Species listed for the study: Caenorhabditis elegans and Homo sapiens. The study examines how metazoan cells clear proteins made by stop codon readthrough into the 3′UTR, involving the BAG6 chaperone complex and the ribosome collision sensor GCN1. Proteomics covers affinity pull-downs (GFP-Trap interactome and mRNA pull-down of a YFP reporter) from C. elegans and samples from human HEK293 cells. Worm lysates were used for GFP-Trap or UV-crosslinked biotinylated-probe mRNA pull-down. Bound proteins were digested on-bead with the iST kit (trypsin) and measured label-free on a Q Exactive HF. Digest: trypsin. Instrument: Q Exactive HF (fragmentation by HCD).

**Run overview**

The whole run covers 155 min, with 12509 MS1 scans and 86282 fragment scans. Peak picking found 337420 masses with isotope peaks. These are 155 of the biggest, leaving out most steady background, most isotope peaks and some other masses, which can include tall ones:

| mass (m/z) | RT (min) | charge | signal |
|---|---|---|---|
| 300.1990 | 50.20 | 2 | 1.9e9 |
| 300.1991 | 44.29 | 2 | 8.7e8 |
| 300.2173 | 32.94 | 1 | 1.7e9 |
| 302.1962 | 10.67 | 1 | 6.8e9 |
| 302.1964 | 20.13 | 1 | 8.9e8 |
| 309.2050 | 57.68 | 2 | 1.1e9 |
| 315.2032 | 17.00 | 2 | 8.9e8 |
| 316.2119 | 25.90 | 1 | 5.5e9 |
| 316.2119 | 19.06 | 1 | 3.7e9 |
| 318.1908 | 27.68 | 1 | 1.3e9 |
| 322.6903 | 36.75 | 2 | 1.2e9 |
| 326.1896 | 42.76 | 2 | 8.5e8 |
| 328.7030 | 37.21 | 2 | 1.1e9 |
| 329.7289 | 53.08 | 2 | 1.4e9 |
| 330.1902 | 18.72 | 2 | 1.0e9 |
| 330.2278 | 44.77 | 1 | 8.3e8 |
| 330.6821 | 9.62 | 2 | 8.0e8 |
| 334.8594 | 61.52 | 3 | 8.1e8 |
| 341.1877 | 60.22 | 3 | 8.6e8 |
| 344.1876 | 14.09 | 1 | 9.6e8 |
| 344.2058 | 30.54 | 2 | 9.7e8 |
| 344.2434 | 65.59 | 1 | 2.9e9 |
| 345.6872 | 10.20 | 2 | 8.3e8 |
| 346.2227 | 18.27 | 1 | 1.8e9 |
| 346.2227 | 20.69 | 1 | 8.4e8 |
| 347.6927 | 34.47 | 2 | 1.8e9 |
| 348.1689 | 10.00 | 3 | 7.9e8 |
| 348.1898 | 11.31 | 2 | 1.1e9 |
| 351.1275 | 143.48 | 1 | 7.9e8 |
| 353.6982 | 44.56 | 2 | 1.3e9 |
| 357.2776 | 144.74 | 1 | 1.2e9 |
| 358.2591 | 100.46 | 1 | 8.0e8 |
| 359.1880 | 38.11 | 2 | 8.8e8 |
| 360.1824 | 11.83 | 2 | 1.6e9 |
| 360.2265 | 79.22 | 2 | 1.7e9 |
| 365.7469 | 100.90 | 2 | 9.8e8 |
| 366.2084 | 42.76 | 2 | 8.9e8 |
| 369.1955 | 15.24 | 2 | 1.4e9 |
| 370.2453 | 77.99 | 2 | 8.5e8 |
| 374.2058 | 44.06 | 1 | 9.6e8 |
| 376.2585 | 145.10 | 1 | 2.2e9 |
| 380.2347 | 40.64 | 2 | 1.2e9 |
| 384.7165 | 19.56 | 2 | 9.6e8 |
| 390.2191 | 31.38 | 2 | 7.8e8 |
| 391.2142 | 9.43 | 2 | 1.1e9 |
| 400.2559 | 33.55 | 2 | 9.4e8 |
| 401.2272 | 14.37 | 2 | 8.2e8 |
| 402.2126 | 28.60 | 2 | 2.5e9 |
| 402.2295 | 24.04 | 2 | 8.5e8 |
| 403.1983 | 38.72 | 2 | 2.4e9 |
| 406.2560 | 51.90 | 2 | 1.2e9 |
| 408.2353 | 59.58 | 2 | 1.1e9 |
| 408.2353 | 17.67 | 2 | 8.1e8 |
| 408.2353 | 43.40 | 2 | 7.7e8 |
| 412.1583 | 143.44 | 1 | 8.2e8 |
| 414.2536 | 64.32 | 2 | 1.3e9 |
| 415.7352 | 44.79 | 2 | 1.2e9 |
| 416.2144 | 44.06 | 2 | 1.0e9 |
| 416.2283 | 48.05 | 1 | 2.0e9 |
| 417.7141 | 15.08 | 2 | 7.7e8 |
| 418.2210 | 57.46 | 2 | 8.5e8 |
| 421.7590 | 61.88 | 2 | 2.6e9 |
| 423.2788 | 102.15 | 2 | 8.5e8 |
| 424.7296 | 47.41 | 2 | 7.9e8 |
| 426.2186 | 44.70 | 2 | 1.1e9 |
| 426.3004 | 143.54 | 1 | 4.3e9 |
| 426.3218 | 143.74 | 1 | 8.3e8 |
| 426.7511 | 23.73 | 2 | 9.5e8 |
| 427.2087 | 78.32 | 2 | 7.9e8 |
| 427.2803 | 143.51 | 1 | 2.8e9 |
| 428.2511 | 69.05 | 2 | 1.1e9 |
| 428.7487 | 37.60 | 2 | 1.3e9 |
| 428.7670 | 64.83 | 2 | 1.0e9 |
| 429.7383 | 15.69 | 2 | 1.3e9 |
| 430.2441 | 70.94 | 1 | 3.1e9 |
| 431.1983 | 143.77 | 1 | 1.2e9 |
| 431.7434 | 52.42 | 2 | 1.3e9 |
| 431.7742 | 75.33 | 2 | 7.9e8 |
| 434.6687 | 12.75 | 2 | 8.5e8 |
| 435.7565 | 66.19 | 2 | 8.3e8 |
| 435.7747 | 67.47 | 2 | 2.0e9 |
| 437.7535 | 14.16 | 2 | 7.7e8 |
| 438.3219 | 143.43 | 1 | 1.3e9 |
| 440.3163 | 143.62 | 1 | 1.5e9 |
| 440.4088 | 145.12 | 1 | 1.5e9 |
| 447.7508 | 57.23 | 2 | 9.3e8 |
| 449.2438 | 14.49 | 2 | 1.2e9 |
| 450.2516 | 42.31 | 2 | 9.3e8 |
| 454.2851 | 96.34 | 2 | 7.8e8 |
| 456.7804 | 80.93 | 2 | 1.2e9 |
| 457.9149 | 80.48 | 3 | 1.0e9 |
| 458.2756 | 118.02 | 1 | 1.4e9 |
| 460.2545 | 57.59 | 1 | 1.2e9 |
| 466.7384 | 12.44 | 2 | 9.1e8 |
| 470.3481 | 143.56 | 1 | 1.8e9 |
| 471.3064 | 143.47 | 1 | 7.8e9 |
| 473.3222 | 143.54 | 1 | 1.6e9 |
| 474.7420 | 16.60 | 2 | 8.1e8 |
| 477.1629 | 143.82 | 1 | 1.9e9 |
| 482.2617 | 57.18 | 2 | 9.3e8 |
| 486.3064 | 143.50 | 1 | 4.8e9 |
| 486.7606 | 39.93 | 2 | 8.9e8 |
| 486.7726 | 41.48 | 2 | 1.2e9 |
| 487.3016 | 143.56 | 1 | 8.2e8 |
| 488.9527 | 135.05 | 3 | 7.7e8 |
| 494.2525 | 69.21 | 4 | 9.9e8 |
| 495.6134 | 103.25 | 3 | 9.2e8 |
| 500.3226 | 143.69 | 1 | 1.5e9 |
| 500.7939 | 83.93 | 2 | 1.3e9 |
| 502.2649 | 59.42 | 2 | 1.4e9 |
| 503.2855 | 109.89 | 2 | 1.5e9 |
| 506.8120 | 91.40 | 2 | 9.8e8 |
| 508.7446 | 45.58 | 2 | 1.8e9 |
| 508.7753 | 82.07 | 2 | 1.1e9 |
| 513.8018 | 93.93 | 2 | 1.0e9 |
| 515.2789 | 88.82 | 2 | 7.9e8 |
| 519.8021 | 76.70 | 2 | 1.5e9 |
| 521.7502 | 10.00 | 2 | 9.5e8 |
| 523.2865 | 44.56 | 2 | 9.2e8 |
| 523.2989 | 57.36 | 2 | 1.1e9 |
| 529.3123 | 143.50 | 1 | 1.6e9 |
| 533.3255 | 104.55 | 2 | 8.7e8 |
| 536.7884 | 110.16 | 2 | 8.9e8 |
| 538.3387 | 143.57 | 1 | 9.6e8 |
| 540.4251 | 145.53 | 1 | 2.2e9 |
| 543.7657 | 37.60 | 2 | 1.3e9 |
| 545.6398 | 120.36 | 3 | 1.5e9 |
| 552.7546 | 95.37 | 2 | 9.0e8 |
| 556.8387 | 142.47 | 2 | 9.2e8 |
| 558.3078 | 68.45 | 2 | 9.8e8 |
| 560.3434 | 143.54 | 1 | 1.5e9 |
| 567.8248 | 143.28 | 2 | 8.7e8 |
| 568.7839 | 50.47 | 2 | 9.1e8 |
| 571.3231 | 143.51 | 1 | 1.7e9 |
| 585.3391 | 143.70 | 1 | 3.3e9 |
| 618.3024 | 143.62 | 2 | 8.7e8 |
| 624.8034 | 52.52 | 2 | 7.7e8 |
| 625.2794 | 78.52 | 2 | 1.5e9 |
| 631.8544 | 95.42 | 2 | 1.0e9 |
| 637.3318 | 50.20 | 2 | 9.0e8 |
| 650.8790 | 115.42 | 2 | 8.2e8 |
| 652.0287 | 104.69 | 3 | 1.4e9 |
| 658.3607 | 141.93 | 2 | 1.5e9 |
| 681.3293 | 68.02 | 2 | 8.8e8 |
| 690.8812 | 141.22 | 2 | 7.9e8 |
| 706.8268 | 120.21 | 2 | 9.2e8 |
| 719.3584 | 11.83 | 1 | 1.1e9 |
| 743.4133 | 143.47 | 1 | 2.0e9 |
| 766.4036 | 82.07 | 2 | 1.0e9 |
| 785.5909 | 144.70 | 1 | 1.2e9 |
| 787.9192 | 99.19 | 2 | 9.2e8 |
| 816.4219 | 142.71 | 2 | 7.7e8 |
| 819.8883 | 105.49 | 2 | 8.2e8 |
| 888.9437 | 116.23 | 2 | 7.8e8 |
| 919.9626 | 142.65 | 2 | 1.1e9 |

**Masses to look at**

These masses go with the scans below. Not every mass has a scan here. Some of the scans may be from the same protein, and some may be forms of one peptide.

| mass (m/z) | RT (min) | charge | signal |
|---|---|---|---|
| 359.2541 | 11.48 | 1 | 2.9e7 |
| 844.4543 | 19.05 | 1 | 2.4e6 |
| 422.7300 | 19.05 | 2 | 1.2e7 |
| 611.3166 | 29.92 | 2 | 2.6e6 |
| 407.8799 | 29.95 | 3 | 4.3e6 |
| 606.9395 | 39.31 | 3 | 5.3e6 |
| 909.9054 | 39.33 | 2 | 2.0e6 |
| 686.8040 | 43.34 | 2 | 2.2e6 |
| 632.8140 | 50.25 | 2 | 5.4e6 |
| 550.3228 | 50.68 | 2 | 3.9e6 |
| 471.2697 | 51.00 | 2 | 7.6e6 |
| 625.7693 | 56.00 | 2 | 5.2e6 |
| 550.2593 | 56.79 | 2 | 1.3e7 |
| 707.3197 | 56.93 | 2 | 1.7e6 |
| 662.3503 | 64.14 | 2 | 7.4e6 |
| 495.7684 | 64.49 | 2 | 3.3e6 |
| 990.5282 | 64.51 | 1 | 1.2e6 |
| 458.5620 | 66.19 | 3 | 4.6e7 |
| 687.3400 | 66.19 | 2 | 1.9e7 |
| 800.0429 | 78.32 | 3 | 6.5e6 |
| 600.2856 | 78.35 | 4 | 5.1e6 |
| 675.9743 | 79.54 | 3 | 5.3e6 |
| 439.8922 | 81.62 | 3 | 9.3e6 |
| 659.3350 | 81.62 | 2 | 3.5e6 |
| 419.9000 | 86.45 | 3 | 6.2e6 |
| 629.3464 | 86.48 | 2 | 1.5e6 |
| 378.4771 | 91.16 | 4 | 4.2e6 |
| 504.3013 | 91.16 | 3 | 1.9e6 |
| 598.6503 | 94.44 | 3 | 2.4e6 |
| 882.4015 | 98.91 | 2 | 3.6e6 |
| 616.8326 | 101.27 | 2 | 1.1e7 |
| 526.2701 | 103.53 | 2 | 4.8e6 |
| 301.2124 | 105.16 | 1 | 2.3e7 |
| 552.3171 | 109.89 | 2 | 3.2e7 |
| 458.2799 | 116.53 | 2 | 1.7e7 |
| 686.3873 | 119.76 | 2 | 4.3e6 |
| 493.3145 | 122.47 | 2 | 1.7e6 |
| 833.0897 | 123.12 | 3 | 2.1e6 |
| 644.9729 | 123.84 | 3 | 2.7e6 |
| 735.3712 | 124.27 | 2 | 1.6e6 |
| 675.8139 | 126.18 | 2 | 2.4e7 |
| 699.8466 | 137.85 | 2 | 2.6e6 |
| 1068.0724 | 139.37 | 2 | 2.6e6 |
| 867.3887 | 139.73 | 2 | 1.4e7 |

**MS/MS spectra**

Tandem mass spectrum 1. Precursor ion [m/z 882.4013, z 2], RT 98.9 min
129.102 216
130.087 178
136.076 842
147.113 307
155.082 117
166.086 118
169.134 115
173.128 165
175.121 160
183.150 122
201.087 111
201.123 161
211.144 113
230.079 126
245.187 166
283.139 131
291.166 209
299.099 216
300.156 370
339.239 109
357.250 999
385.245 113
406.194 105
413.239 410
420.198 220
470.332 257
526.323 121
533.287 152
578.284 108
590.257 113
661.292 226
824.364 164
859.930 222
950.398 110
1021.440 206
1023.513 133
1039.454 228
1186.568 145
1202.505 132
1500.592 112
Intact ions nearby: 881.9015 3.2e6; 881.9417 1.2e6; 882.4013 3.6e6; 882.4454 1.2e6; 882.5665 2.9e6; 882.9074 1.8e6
Fragment annotation:
245.187 y2
590.257 b5
661.292 b6
824.364 b7
1039.454 b10
1202.505 b11
950.398 b9-H2O
1021.440 b10-H2O
1500.592 b14-H2O
136.076 Imm-Y
Peptide: TTSYHAYGSAYNDSLL at M+1
How sure: 0.90
Source protein: Intermediate filament protein ifd-2 (ifd-2, Q19782)

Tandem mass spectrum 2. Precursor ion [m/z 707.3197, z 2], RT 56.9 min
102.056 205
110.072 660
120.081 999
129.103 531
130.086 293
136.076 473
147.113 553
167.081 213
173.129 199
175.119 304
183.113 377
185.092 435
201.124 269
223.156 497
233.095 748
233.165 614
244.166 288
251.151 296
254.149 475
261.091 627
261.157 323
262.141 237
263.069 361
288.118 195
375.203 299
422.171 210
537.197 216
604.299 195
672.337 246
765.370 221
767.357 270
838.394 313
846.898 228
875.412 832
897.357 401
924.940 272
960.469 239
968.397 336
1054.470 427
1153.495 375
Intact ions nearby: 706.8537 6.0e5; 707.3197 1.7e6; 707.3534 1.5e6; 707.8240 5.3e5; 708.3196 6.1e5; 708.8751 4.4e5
Fragment annotation:
147.113 y1
262.141 y2
422.171 y3
537.197 y4
897.357 y8
968.397 y9
1153.495 y11
261.157 b2
375.203 b3
604.299 b6
129.103 y1-H2O
130.086 y1-NH3
233.165 a2
120.081 Imm-F
Peptide: FLNAASSSVDC[+57.0215]DK
How sure: 0.99
Source protein: Exportin-4 (CELE_Y69A2AR.16, Q95XI7)

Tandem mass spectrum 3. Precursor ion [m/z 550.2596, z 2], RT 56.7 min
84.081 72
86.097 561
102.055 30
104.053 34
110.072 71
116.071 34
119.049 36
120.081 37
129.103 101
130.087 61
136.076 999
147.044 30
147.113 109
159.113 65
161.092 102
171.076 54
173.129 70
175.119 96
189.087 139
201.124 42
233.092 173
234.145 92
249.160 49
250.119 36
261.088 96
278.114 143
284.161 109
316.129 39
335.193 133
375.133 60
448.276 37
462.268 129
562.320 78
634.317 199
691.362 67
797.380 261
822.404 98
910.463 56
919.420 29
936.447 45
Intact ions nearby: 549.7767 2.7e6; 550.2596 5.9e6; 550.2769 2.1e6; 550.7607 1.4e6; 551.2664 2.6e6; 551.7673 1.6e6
Fragment annotation:
147.113 y1
234.145 y2
335.193 y3
448.276 y4
562.320 y5
691.362 y6
822.404 y7
936.447 y8
278.114 b2
129.103 y1-H2O
130.087 y1-NH3
919.420 y8-NH3
261.088 b2-NH3
250.119 a2
375.133 int(NME)
84.081 Imm-K-NH3
86.097 Imm-L/I
102.055 Imm-E
104.053 Imm-M
136.076 Imm-Y
Peptide: YNMENLTSK
How sure: 0.99
Source protein: Fatty acid-binding protein homolog 3 (lbp-3, Q20222) (or a close relative)
Apparently also in the isolation window: TSIYGDSLSR (2+, m/z 549.78): y1 175.119, b2 189.087, y4 462.268, y6 634.317, y7 797.380, y8 910.463

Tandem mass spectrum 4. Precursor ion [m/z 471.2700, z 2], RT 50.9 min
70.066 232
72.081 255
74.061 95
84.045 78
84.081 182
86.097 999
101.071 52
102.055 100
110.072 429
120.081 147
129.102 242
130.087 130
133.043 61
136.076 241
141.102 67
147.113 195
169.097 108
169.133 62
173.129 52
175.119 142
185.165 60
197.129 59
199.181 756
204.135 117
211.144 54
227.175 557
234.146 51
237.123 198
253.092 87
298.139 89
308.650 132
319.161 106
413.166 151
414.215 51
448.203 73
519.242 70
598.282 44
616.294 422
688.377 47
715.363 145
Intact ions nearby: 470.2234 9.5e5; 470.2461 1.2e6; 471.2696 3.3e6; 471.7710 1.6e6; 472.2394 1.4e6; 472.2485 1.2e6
Fragment annotation:
147.113 y1
204.135 y2
319.161 y3
448.203 y4
519.242 y5
616.294 y6
308.650 y6²⁺
715.363 y7
227.175 b2
129.102 y1-H2O
130.087 y1-NH3
598.282 y6-H2O
199.181 a2
141.102 int(PA-CO)
169.097 int(PA)
169.133 int(VP-CO)
197.129 int(VP)
298.139 int(PAE)
413.166 int(PAED)
70.066 Imm-P
72.081 Imm-V
84.045 Imm-E-H2O
84.081 Imm-K-NH3
86.097 Imm-L/I
102.055 Imm-E
Peptide: IIVPAEDGK
How sure: 0.99
Source protein: BTB domain-containing protein (ivns-1, Q21854)

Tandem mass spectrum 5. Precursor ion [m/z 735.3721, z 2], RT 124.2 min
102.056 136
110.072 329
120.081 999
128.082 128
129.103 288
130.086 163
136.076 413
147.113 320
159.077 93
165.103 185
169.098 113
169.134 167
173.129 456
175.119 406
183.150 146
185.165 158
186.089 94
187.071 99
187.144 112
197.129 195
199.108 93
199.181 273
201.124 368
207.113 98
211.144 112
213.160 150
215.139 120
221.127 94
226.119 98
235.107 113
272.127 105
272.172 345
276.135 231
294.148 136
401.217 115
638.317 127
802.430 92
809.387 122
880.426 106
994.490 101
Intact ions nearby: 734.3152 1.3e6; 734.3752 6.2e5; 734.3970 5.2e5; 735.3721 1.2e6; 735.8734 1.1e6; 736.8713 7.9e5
Fragment annotation:
147.113 y1
294.148 y2
638.317 y6
994.490 y9
201.124 b2
129.103 y1-H2O
130.086 y1-NH3
802.430 y8-CH4SO
173.129 a2
120.081 Imm-F
Peptide: SIFQQDLSGSLM[+15.9949]K
How sure: 0.90
Source protein: TLDc domain-containing protein (CELE_Y39A3CL.4, A0A8S4QCF9)

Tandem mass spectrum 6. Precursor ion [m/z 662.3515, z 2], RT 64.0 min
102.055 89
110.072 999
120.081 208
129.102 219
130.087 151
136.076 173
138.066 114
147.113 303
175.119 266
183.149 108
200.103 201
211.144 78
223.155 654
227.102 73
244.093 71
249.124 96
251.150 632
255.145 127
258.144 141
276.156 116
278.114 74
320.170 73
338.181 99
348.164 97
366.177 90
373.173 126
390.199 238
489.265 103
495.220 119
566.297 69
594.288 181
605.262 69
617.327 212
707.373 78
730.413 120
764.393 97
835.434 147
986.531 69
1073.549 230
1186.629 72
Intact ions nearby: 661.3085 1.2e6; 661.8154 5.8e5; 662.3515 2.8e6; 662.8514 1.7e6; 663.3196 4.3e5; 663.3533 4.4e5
Fragment annotation:
147.113 y1
276.156 y2
390.199 y3
489.265 y4
617.327 y6
730.413 y7
1073.549 y10
1186.629 y11
251.150 b2
366.177 b3
495.220 b4
594.288 b5
707.373 b6
764.393 b7
835.434 b8
129.102 y1-H2O
130.087 y1-NH3
258.144 y2-H2O
373.173 y3-NH3
348.164 b3-H2O
223.155 a2
338.181 a3
566.297 a5
244.093 int(NE)
102.055 Imm-E
110.072 Imm-H
Peptide: HLDEVIGAVNEK
How sure: 0.99
Source protein: Pumilio domain-containing protein 12 (puf-12, Q09622)

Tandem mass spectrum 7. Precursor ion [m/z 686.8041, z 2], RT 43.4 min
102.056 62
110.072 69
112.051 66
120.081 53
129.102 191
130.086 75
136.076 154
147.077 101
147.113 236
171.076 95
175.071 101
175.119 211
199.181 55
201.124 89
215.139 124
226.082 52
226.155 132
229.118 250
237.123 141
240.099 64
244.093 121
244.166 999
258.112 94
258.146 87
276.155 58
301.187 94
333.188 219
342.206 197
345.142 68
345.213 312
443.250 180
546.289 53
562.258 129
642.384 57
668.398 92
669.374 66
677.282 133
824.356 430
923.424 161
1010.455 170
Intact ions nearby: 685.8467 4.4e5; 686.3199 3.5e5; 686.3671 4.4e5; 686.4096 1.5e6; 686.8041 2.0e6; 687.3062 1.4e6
Fragment annotation:
175.119 y1
333.188 y3
562.258 y5
677.282 y6
824.356 y7
923.424 y8
1010.455 y9
175.071 b2
244.093 b3-H2O
345.142 b4-H2O
147.077 a2
120.081 Imm-F
Peptide: SSSTSVFDNDGTR
How sure: 0.99
Source protein: Pumilio domain-containing protein 12 (puf-12, Q09622)

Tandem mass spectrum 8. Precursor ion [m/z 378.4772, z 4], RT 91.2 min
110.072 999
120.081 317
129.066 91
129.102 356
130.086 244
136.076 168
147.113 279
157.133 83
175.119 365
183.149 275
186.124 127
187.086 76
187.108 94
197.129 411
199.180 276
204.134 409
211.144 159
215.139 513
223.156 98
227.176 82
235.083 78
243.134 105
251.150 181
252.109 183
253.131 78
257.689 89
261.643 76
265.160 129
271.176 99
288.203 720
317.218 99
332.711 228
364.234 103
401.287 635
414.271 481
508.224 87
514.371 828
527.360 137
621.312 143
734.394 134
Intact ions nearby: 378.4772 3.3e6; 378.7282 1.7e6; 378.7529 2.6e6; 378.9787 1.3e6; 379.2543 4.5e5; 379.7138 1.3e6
Fragment annotation:
147.113 y1
204.134 y2
317.218 y3
414.271 y4
527.360 y5
332.711 y6²⁺
621.312 b6
734.394 b7
129.102 y1-H2O
130.086 y1-NH3
186.124 y2-H2O
187.108 y2-NH3
364.234 int(LIH)
110.072 Imm-H
Peptide: LNHNAALIHLPIGK
How sure: 0.99
Source protein: Elongation factor G, mitochondrial (gfm-1, Q9XV52)

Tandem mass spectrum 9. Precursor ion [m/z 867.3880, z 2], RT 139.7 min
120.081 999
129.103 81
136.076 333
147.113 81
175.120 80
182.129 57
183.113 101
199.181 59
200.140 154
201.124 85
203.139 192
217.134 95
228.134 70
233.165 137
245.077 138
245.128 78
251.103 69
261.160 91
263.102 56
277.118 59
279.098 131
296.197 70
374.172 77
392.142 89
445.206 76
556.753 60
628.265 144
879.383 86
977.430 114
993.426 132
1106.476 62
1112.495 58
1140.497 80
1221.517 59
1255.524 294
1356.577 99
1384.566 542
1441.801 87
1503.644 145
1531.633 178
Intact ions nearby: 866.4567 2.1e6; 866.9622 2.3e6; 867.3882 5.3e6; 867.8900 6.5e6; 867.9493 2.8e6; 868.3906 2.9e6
Fragment annotation:
203.139 y2
279.098 b2
879.383 b7
993.426 b8
1140.497 b9
1255.524 b10
628.265 b10²⁺
1384.566 b11
1531.633 b12
374.172 b3-H2O
251.103 a2
1112.495 a9
1356.577 a11
1503.644 a12
233.165 int(FL-CO)
245.077 int(DE)
261.160 int(FL)
263.102 int(FD)
277.118 int(EF)
120.081 Imm-F
136.076 Imm-Y
Peptide: YDLDRSENFDEFLA
How sure: 0.99
Source protein: Fatty acid-binding protein homolog 3 (lbp-3, Q20222)

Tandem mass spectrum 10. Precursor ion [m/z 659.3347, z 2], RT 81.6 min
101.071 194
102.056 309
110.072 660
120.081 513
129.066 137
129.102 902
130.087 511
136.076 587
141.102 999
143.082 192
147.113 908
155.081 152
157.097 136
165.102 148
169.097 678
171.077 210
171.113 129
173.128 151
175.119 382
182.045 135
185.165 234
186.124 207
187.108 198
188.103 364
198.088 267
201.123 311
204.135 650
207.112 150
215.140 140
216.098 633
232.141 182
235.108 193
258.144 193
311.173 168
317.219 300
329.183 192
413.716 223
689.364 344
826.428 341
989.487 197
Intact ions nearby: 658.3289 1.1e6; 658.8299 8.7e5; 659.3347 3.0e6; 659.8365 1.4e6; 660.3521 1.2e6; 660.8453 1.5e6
Fragment annotation:
147.113 y1
204.135 y2
317.219 y3
689.364 y6
826.428 y7
413.716 y7²⁺
989.487 y8
216.098 b2
329.183 b3
129.102 y1-H2O
130.087 y1-NH3
186.124 y2-H2O
187.108 y2-NH3
198.088 b2-H2O
311.173 b3-H2O
188.103 a2
171.113 int(LG)
215.140 int(TL)
102.056 Imm-E
110.072 Imm-H
136.076 Imm-Y
Peptide: NTLYHGWELGK
How sure: 0.99
Source protein: Fatty acid-binding protein homolog 3 (lbp-3, Q20222)

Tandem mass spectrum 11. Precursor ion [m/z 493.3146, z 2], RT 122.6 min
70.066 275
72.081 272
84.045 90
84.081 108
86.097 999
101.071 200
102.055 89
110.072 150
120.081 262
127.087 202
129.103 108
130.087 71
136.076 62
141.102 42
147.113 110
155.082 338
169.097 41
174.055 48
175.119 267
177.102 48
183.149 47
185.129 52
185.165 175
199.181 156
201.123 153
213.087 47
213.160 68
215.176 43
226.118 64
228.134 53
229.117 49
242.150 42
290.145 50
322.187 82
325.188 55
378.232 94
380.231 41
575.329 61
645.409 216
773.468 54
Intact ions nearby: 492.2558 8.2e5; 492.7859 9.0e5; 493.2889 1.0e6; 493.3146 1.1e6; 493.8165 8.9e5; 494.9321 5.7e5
Fragment annotation:
175.119 y1
645.409 y5
773.468 y6
213.160 b2
185.165 a2
226.118 int(QP)
242.150 int(LQ)
70.066 Imm-P
72.081 Imm-V
84.045 Imm-Q-NH3
86.097 Imm-L/I
101.071 Imm-Q
120.081 Imm-F
Peptide: VLQPFLLR
How sure: 0.90
Source protein: Chromatin-remodeling complex ATPase chain isw-1 (isw-1, P41877)

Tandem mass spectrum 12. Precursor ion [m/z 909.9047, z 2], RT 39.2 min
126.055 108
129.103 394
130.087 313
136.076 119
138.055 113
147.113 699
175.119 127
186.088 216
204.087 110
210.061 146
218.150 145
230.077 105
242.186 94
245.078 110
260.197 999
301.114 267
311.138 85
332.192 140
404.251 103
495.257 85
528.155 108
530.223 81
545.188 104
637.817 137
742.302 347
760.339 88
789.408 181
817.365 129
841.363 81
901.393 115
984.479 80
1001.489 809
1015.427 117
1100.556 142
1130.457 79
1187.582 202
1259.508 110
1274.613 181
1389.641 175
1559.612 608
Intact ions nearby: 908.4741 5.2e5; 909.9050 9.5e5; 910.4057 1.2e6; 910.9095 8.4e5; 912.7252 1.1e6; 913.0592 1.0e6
Fragment annotation:
147.113 y1
260.197 y2
789.408 y6
1001.489 y8
1100.556 y9
1187.582 y10
1274.613 y11
637.817 y11²⁺
1389.641 y12
817.365 y14²⁺
186.088 b2
301.114 b3
545.188 b5
1559.612 b14
129.103 y1-H2O
130.087 y1-NH3
242.186 y2-H2O
984.479 y8-NH3
528.155 b5-NH3
901.393 precursor-NH3²⁺
230.077 int(ND)
245.078 int(DE)
530.223 int(DREE)
742.302 int(PDREED)
Peptide: ANDEDSSVPDREEDIK
How sure: 0.99
Source protein: Importin N-terminal domain-containing protein (imb-2, A0A131MBF9)

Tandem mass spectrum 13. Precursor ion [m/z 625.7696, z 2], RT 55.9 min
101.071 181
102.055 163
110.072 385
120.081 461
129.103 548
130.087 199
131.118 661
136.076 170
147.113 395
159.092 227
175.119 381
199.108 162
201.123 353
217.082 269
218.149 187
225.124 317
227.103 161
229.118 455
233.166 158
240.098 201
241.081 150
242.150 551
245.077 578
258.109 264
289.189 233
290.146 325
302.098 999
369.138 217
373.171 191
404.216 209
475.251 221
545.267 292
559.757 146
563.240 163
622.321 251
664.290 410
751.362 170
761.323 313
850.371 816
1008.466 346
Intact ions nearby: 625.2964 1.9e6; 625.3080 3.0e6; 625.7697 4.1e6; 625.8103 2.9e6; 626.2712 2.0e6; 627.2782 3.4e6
Fragment annotation:
175.119 y1
290.146 y2
563.240 y5
664.290 y6
850.371 y7
245.077 b2
302.098 b3
217.082 a2
102.055 Imm-E
159.092 Imm-W
Peptide: DEGVWTASDDR
How sure: 0.99
Source protein: WD repeat and FYVE domain-containing protein 2 (wdfy-2, Q18964)

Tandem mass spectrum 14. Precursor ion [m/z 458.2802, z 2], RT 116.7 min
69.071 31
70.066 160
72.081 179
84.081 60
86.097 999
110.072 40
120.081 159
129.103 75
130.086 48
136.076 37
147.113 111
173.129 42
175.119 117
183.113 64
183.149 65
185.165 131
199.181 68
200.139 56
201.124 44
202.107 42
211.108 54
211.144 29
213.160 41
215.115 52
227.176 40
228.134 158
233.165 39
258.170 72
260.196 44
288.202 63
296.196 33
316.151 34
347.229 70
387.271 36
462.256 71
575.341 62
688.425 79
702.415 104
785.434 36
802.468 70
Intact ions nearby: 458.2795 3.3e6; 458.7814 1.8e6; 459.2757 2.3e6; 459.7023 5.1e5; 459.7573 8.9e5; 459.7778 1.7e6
Fragment annotation:
147.113 y1
260.196 y2
347.229 y3
462.256 y4
575.341 y5
688.425 y6
802.468 y7
228.134 b2
129.103 y1-H2O
130.086 y1-NH3
785.434 y7-NH3
211.108 b2-NH3
200.139 a2
173.129 int(SL-CO)
183.113 int(SL-H2O)
199.181 int(LL-CO)
201.124 int(SL)
227.176 int(LL)
316.151 int(LDS)
84.081 Imm-K-NH3
86.097 Imm-L/I
Peptide: INLLDSLK
How sure: 0.99
Source protein: Pumilio domain-containing protein 12 (puf-12, Q09622)

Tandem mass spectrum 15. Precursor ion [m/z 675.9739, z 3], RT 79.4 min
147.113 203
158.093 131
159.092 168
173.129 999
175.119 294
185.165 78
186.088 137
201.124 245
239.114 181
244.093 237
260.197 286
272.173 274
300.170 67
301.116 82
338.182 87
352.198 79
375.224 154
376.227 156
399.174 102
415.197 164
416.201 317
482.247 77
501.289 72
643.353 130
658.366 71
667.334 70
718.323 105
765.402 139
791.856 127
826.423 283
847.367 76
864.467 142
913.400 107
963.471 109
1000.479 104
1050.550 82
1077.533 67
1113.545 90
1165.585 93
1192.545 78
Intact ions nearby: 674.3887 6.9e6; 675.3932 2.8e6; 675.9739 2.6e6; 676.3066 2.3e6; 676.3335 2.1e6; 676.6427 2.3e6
Fragment annotation:
175.119 y1
338.182 y2
826.423 y7
482.247 y8²⁺
1077.533 y9
1192.545 y10
718.323 y12²⁺
791.856 y13²⁺
913.400 y15²⁺
201.124 b2
158.093 y1-NH3
847.367 y14-NH3²⁺
173.129 a2
186.088 int(AN)
244.093 int(DQ)
Peptide: TVDQFNEDNHGANFVYR
How sure: 0.99
Source protein: plant cystathionine gamma-synthase (cbl-1, O02215)

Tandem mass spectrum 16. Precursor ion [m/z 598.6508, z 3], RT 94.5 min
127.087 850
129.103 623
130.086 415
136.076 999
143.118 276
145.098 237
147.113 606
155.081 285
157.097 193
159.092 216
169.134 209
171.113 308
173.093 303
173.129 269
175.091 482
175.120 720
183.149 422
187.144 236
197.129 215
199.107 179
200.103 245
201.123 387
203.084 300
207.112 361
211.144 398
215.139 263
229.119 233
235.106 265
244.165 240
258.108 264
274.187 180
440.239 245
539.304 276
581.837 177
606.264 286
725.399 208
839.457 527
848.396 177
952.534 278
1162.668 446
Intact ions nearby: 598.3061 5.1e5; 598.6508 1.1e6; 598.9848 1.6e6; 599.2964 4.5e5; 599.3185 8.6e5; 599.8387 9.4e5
Fragment annotation:
175.120 y1
440.239 y3
539.304 y4
725.399 y6
839.457 y7
952.534 y8
1162.668 y10
581.837 y10²⁺
203.084 b2
175.091 a2
Peptide: AMTAQEPIINSVVQHR
How sure: 0.99
Source protein: BTB domain-containing protein (ivns-1, Q21854)

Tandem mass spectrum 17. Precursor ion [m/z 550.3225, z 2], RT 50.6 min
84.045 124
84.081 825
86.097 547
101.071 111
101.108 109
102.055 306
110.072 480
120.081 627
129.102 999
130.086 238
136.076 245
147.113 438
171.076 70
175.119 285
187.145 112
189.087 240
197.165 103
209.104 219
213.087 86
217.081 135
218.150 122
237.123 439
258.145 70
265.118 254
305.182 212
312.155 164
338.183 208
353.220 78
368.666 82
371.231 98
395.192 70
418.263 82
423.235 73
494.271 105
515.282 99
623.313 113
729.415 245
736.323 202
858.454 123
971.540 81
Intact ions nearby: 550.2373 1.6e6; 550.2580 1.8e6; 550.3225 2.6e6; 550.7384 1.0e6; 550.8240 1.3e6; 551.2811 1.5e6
Fragment annotation:
147.113 y1
218.150 y2
305.182 y3
418.263 y4
729.415 y7
858.454 y8
971.540 y9
371.231 b3
129.102 y1-H2O
130.086 y1-NH3
353.220 b3-H2O
101.108 a1
312.155 int(PDV)
84.045 Imm-E-H2O
84.081 Imm-K-NH3
86.097 Imm-L/I
102.055 Imm-E
Peptide: KLEPDVISAK
How sure: 0.99
Source protein: Intermediate filament protein ifd-2 (ifd-2, Q19782)

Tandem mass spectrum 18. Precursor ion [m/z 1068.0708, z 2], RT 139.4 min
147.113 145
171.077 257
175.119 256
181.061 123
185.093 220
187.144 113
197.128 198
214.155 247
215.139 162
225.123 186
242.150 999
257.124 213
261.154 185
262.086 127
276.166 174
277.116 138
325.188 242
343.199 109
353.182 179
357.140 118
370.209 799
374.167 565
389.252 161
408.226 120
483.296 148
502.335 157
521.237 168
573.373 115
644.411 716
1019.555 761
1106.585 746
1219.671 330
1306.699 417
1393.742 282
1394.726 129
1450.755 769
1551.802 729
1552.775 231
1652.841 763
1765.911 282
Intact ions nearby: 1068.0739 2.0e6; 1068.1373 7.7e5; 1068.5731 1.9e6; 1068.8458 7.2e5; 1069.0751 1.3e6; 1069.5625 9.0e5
Fragment annotation:
175.119 y1
276.166 y2
389.252 y3
502.335 y4
573.373 y5
644.411 y6
1019.555 y9
1106.585 y10
1219.671 y11
1306.699 y12
1393.742 y13
1450.755 y14
1551.802 y15
1652.841 y16
242.150 b2
370.209 b3
483.296 b4
225.123 b2-NH3
353.182 b3-NH3
214.155 a2
185.093 int(SP)
187.144 int(LT-CO)
197.128 int(LT-H2O)
215.139 int(LT)
257.124 int(QQ)
325.188 int(QLT-H2O)
343.199 int(QLT)
Peptide: LQQLTTGSSLSPYDAALLTR
How sure: 0.99
Source protein: plant cystathionine gamma-synthase (cbl-1, O02215)

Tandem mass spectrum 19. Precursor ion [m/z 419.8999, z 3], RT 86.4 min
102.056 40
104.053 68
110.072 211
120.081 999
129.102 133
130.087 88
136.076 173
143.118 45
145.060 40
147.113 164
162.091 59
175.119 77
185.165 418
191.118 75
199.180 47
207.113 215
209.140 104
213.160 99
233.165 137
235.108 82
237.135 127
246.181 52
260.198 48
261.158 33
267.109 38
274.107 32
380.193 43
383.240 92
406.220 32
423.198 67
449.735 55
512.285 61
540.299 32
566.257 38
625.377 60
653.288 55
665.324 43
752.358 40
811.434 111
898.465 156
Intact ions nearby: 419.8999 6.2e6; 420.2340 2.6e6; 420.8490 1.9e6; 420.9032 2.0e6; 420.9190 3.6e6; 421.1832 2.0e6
Fragment annotation:
147.113 y1
246.181 y2
383.240 y3
512.285 y4
811.434 y7
406.220 y7²⁺
898.465 y8
449.735 y8²⁺
213.160 b2
129.102 y1-H2O
130.087 y1-NH3
185.165 a2
145.060 int(SG)
207.113 int(FS-CO)
209.140 int(HV-CO)
233.165 int(LF-CO)
235.108 int(FS)
237.135 int(HV)
261.158 int(LF)
267.109 int(EH)
380.193 int(LEH)
102.056 Imm-E
110.072 Imm-H
120.081 Imm-F
Peptide: VLFSGELEHVK
How sure: 0.99
Source protein: Pumilio domain-containing protein 12 (puf-12, Q09622)

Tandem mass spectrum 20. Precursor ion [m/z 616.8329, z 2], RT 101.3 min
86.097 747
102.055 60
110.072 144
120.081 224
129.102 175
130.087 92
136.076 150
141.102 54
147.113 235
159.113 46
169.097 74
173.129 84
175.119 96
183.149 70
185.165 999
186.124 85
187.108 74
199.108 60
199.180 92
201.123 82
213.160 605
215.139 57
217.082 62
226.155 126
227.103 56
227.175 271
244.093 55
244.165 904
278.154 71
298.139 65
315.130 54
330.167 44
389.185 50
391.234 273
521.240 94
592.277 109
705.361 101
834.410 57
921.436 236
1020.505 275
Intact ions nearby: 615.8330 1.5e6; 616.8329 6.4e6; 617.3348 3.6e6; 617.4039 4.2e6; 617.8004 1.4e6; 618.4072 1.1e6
Fragment annotation:
147.113 y1
278.154 y2
521.240 y4
592.277 y5
705.361 y6
834.410 y7
921.436 y8
1020.505 y9
213.160 b2
129.102 y1-H2O
130.087 y1-NH3
389.185 y3-H2O
185.165 a2
159.113 int(VS-CO)
169.097 int(VS-H2O)
187.108 int(VS)
217.082 int(SE)
244.093 int(NE)
315.130 int(ANE)
330.167 int(SEL)
86.097 Imm-L/I
102.055 Imm-E
Peptide: VIVSELANEMK
How sure: 0.99
Source protein: Pumilio domain-containing protein 12 (puf-12, Q09622)

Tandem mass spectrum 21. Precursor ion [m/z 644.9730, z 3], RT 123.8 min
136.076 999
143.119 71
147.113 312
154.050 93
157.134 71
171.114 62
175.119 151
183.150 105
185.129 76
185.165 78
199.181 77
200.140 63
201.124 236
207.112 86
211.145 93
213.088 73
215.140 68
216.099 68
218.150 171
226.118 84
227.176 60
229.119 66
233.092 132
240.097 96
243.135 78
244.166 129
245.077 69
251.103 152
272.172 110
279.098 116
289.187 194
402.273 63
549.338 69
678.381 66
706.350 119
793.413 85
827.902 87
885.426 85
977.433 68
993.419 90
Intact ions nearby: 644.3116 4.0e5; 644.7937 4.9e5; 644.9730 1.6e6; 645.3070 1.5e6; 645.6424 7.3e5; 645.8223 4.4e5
Relative to scan 9, this peptide measures about 199.14 Da heavier. Shared peaks include scan 9's b2 and b8. Shifted by that mass: that scan's y2 to 402.273 (y4 here).
Fragment annotation:
147.113 y1
218.150 y2
289.187 y3
402.273 y4
549.338 y5
678.381 y6
793.413 y7
827.902 y14²⁺
885.426 y15²⁺
279.098 b2
993.419 b8
200.140 y2-H2O
201.124 y2-NH3
251.103 a2
157.134 int(LA-CO)
185.129 int(LA)
229.119 int(DL)
245.077 int(DE)
136.076 Imm-Y
Peptide: YDLDRSENFDEFLAAK
How sure: 0.99
Source protein: Fatty acid-binding protein homolog 3 (lbp-3, Q20222)

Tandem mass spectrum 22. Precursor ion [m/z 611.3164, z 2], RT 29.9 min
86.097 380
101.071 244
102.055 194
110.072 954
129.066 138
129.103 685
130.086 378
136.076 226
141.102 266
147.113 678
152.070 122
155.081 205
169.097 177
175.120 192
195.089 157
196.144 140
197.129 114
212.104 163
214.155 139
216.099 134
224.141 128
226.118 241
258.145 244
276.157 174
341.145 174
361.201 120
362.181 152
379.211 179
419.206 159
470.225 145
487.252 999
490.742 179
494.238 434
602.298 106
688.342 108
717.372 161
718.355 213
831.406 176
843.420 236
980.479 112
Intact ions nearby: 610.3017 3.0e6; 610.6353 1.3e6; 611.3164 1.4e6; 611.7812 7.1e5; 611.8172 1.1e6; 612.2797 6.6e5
Fragment annotation:
147.113 y1
276.157 y2
487.252 y4
843.420 y8
980.479 y9
490.742 y9²⁺
379.211 b3
129.103 y1-H2O
130.086 y1-NH3
258.145 y2-H2O
470.225 y4-NH3
224.141 b2-H2O
361.201 b3-H2O
362.181 b3-NH3
419.206 b4-NH3
717.372 b7-H2O
718.355 b7-NH3
101.071 a1
214.155 a2
195.089 int(HG)
212.104 int(PN)
341.145 int(PNE)
86.097 Imm-L/I
102.055 Imm-E
110.072 Imm-H
Peptide: QLHGIADPNEK
How sure: 0.99
Source protein: Elongation factor G, mitochondrial (gfm-1, Q9XV52)

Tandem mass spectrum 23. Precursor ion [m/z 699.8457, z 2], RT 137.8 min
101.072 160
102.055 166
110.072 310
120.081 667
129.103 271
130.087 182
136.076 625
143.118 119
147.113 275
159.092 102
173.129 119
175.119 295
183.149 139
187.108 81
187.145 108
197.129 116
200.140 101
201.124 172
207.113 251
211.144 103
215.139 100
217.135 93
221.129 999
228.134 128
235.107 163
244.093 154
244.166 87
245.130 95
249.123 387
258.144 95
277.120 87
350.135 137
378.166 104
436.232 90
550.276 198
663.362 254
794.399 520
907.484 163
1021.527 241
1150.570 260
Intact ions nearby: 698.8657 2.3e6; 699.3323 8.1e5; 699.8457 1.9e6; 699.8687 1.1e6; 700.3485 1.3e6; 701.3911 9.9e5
Fragment annotation:
175.119 y1
436.232 y3
550.276 y4
663.362 y5
794.399 y6
907.484 y7
1021.527 y8
1150.570 y9
249.123 b2
378.166 b3
221.129 a2
200.140 int(NI-CO)
228.134 int(NI)
244.093 int(EN)
277.120 int(FE)
102.055 Imm-E
120.081 Imm-F
Peptide: TFENIMLNFNR
How sure: 0.99
Source protein: Putative syntaxin-3 (syx-3, Q20024)

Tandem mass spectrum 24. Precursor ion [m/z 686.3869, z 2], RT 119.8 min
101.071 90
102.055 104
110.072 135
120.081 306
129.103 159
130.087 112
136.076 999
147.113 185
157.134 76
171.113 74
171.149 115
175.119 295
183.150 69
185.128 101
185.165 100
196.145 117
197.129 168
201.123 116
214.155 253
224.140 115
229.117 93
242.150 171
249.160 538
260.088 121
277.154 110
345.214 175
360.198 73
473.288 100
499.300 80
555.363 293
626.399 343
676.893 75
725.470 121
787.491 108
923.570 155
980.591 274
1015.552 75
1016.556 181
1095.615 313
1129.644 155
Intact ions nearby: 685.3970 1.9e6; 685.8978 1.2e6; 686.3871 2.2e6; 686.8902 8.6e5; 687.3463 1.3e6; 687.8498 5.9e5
Fragment annotation:
175.119 y1
555.363 y5
626.399 y6
725.470 y7
923.570 y9
980.591 y10
1095.615 y11
277.154 b2
249.160 a2
171.113 int(VA)
201.123 int(TV)
229.117 int(LD)
136.076 Imm-Y
Peptide: YLDGPTVAPGLLR
How sure: 0.99
Source protein: plant cystathionine gamma-synthase (cbl-1, O02215)

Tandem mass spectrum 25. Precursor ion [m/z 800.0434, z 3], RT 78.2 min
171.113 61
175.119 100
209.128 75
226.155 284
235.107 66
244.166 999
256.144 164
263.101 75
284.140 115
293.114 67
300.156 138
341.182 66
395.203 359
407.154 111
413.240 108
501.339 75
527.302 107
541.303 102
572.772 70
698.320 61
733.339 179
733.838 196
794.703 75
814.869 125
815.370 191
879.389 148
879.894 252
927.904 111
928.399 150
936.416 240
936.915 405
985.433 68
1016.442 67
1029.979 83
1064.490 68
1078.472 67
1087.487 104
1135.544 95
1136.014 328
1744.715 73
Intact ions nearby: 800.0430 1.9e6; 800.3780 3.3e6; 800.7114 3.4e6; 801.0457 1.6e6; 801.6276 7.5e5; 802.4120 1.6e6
Fragment annotation:
244.166 y2
527.302 y4
226.155 b2
341.182 b3
572.772 b10²⁺
733.339 b13²⁺
814.869 b14²⁺
879.389 b15²⁺
936.416 b16²⁺
1078.472 y18-NH3²⁺
209.128 b2-NH3
927.904 b16-NH3²⁺
407.154 int(YEN)
733.838 b13²⁺ 13C
815.370 b14²⁺ 13C
879.894 b15²⁺ 13C
928.399 b16-NH3²⁺ 13C
936.915 b16²⁺ 13C
Peptide: KPDNYRPGTDSYAYENPWPK
How sure: 0.90
Source protein: NADH dehydrogenase [ubiquinone] 1 beta subcomplex subunit 11, mitochondrial (ndub-11, O44509)

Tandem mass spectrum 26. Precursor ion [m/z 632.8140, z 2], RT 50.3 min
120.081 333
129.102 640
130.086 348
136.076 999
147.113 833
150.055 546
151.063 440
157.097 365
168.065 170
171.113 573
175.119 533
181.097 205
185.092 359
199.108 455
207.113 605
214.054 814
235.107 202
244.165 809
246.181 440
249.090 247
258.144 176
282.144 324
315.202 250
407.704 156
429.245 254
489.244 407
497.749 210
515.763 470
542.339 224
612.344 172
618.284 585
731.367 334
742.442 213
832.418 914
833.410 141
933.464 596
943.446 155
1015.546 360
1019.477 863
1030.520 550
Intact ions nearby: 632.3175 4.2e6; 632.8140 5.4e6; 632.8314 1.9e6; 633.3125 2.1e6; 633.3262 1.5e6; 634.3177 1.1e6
Fragment annotation:
175.119 y1
489.244 y4
618.284 y5
731.367 y6
832.418 y7
933.464 y8
1030.520 y9
515.763 y9²⁺
235.107 b2
407.704 y7-H2O²⁺
207.113 a2
136.076 Imm-Y
Peptide: YAPTTLEAQDR
How sure: 0.99
Source protein: Elongation factor G, mitochondrial (gfm-1, Q9XV52)
Apparently also in the isolation window: TM[+15.9949]DGTTVLNAPK (2+, m/z 632.32): y1 147.113, y2 244.165, b2 249.090, y3 315.202, y4 429.245, y7 742.442, y10 1015.546

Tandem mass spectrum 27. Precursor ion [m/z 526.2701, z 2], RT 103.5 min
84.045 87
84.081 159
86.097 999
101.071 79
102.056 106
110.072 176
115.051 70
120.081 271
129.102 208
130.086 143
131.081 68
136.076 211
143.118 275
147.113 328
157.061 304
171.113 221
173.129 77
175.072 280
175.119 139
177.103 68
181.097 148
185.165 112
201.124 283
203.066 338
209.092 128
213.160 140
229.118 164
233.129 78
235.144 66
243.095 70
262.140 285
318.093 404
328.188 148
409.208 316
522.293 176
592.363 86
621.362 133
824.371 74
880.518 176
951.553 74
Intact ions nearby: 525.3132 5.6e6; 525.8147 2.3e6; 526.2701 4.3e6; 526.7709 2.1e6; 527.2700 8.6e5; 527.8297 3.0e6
Fragment annotation:
147.113 y1
262.140 y2
409.208 y3
522.293 y4
621.362 y5
203.066 b2
318.093 b3
129.102 y1-H2O
130.086 y1-NH3
175.072 a2
185.165 int(LV-CO)
201.124 int(DL-CO)
213.160 int(LV)
229.118 int(DL)
328.188 int(DLV)
84.081 Imm-K-NH3
86.097 Imm-L/I
120.081 Imm-F
Peptide: SDDLVIFDK
How sure: 0.99
Source protein: Chromatin-remodeling complex ATPase chain isw-1 (isw-1, P41877)

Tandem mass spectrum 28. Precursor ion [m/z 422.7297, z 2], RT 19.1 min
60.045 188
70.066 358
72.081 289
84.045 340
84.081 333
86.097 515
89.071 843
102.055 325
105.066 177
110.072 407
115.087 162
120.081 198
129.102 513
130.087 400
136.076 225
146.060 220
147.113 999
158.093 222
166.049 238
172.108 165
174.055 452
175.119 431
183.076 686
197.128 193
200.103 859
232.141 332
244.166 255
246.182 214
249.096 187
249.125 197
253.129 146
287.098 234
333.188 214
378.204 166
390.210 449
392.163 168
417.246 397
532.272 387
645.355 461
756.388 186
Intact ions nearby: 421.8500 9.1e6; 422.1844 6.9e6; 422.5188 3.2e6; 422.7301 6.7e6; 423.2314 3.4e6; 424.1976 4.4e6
Fragment annotation:
147.113 y1
246.182 y2
417.246 y4
532.272 y5
645.355 y6
200.103 b2
129.102 y1-H2O
130.087 y1-NH3
756.388 y7-NH3
378.204 y7-H2O²⁺
183.076 b2-NH3
172.108 a2
287.098 int(DGN)
72.081 Imm-V
84.045 Imm-Q-NH3
84.081 Imm-K-NH3
86.097 Imm-L/I
Peptide: AQLDGNVK
How sure: 0.95
Source protein: Pumilio domain-containing protein 12 (puf-12, Q09622)

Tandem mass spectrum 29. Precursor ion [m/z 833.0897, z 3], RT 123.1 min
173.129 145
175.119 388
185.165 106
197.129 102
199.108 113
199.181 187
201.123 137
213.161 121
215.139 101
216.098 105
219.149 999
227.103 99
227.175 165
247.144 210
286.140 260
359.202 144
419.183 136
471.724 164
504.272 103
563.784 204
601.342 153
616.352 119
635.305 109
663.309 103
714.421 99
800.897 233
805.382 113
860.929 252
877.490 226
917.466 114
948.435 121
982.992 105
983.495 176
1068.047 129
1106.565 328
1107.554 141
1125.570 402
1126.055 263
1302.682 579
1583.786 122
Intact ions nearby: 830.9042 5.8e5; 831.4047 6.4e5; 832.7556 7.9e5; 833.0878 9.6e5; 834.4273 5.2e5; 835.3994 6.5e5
Fragment annotation: no assignments
Peptide: unassigned

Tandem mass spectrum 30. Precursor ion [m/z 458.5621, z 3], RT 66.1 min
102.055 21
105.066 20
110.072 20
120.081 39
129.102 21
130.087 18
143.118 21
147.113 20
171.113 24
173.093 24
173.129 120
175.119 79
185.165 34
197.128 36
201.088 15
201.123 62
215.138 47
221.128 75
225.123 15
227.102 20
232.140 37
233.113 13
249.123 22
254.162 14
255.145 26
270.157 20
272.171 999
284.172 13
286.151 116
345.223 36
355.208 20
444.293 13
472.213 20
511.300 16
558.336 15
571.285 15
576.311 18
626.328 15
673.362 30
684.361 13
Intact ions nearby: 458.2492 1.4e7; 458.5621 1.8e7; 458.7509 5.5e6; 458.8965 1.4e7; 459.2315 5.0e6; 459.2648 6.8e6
Fragment annotation:
147.113 y1
284.172 y2
355.208 y3
511.300 y5
626.328 y6
249.123 b2
129.102 y1-H2O
130.087 y1-NH3
221.128 a2
102.055 Imm-E
110.072 Imm-H
120.081 Imm-F
Peptide: TFEAEGLDGVAHK
How sure: 0.90
Source protein: Fatty acid-binding protein homolog 3 (lbp-3, Q20222)

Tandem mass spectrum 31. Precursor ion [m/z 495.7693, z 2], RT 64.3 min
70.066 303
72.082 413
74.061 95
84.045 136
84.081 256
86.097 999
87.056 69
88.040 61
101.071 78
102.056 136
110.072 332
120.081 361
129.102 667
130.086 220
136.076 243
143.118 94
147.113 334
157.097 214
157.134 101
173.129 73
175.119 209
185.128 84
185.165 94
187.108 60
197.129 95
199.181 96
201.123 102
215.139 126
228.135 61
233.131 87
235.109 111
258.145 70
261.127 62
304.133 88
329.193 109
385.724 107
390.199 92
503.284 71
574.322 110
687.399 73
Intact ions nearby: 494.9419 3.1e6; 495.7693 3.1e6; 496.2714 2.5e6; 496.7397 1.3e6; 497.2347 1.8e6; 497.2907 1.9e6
Fragment annotation:
147.113 y1
390.199 y3
503.284 y4
574.322 y5
687.399 y6
157.097 b2
304.133 b3
130.086 y1-NH3
258.145 y2-H2O
129.102 a2
157.134 int(LA-CO)
185.128 int(LA)
228.135 int(LN)
233.131 int(M[+15.9949]L-CO)
261.127 int(M[+15.9949]L)
72.082 Imm-V
84.045 Imm-E-H2O
84.081 Imm-K-NH3
86.097 Imm-L/I
87.056 Imm-N
102.056 Imm-E
Peptide: GVM[+15.9949]LALNEK
How sure: 0.99
Source protein: Putative syntaxin-3 (syx-3, Q20024)

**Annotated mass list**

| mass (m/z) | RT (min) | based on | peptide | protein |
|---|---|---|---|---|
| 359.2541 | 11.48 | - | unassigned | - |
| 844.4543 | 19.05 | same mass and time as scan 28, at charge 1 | AQLDGNVK | puf-12 |
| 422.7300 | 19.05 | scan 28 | AQLDGNVK | puf-12 |
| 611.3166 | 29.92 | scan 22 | QLHGIADPNEK | gfm-1 |
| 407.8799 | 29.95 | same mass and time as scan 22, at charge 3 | QLHGIADPNEK | gfm-1 |
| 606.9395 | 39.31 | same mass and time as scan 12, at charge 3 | ANDEDSSVPDREEDIK | imb-2 |
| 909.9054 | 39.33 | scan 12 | ANDEDSSVPDREEDIK | imb-2 |
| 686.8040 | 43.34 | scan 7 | SSSTSVFDNDGTR | puf-12 |
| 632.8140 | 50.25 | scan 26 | YAPTTLEAQDR | gfm-1 |
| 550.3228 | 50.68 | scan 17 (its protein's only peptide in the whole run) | KLEPDVISAK | ifd-2 (rests on one peptide) |
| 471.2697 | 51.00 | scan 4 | IIVPAEDGK | ivns-1 |
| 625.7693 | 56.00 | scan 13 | DEGVWTASDDR | wdfy-2 |
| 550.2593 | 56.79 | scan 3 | YNMENLTSK | lbp-3 (or a close relative) |
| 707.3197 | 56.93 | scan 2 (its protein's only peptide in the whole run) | FLNAASSSVDC[+57.0215]DK | Exportin-4 (Q95XI7) (rests on one peptide) |
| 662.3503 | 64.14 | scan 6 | HLDEVIGAVNEK | puf-12 |
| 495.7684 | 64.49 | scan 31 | GVM[+15.9949]LALNEK | syx-3 |
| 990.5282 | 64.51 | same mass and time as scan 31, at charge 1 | GVM[+15.9949]LALNEK | syx-3 |
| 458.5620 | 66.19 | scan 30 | TFEAEGLDGVAHK | lbp-3 |
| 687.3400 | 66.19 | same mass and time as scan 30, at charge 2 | TFEAEGLDGVAHK | lbp-3 |
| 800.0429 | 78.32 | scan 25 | KPDNYRPGTDSYAYENPWPK | ndub-11 |
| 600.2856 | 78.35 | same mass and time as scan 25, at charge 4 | KPDNYRPGTDSYAYENPWPK | ndub-11 |
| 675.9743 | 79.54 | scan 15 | TVDQFNEDNHGANFVYR | cbl-1 |
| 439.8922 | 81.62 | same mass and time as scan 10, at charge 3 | NTLYHGWELGK | lbp-3 |
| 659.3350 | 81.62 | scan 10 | NTLYHGWELGK | lbp-3 |
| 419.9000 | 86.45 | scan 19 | VLFSGELEHVK | puf-12 |
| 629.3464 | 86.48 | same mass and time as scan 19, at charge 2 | VLFSGELEHVK | puf-12 |
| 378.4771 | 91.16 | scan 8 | LNHNAALIHLPIGK | gfm-1 |
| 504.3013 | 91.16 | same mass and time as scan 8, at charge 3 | LNHNAALIHLPIGK | gfm-1 |
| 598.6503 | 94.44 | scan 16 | AMTAQEPIINSVVQHR | ivns-1 |
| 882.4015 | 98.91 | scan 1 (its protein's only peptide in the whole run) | TTSYHAYGSAYNDSLL at M+1 | ifd-2 (rests on one peptide) |
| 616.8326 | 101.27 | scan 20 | VIVSELANEMK | puf-12 |
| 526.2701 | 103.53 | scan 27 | SDDLVIFDK | isw-1 |
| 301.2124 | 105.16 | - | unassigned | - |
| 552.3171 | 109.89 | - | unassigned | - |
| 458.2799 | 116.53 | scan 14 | INLLDSLK | puf-12 |
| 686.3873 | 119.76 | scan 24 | YLDGPTVAPGLLR | cbl-1 |
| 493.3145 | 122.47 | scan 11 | VLQPFLLR | isw-1 |
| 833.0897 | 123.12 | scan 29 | unassigned | - |
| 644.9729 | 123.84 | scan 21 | YDLDRSENFDEFLAAK | lbp-3 |
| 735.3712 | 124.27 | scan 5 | SIFQQDLSGSLM[+15.9949]K | TLDc domain-containing protein (A0A8S4QCF9) |
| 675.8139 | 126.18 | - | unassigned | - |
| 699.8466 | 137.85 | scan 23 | TFENIMLNFNR | syx-3 |
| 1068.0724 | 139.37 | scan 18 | LQQLTTGSSLSPYDAALLTR | cbl-1 |
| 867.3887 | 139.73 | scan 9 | YDLDRSENFDEFLA | lbp-3 |

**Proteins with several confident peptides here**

- Scans 1 and 17: 2 peptides of Intermediate filament protein ifd-2 (ifd-2, Q19782). These scans cover residues 132-141 and 428-443 of its 443 residues.
- Scans 3, 9, 10, 21 and 30: 5 peptides of Fatty acid-binding protein homolog 3 (lbp-3, Q20222). These scans cover residues 31-46, 74-82 and 84-107 of its 165 residues. 1 of the peptides could also come from a close relative.
- Scans 4 and 16: 2 peptides of BTB domain-containing protein (ivns-1, Q21854). These scans cover residues 285-293 and 375-390 of its 817 residues.
- Scans 6, 7, 14, 19, 20 and 28: 6 peptides of Pumilio domain-containing protein 12 (puf-12, Q09622). These scans cover residues 65-77, 99-109, 420-431, 456-463, 531-541 and 758-765 of its 766 residues.
- Scans 8, 22 and 26: 3 peptides of Elongation factor G, mitochondrial (gfm-1, Q9XV52). These scans cover residues 192-205, 717-727 and 734-744 of its 750 residues.
- Scans 11 and 27: 2 peptides of Chromatin-remodeling complex ATPase chain isw-1 (isw-1, P41877). These scans cover residues 114-122 and 339-346 of its 1009 residues.
- Scans 15, 18 and 24: 3 peptides of plant cystathionine gamma-synthase (cbl-1, O02215). These scans cover residues 96-112, 293-312 and 417-429 of its 451 residues.
- Scans 23 and 31: 2 peptides of Putative syntaxin-3 (syx-3, Q20024). These scans cover residues 138-148 and 192-200 of its 306 residues.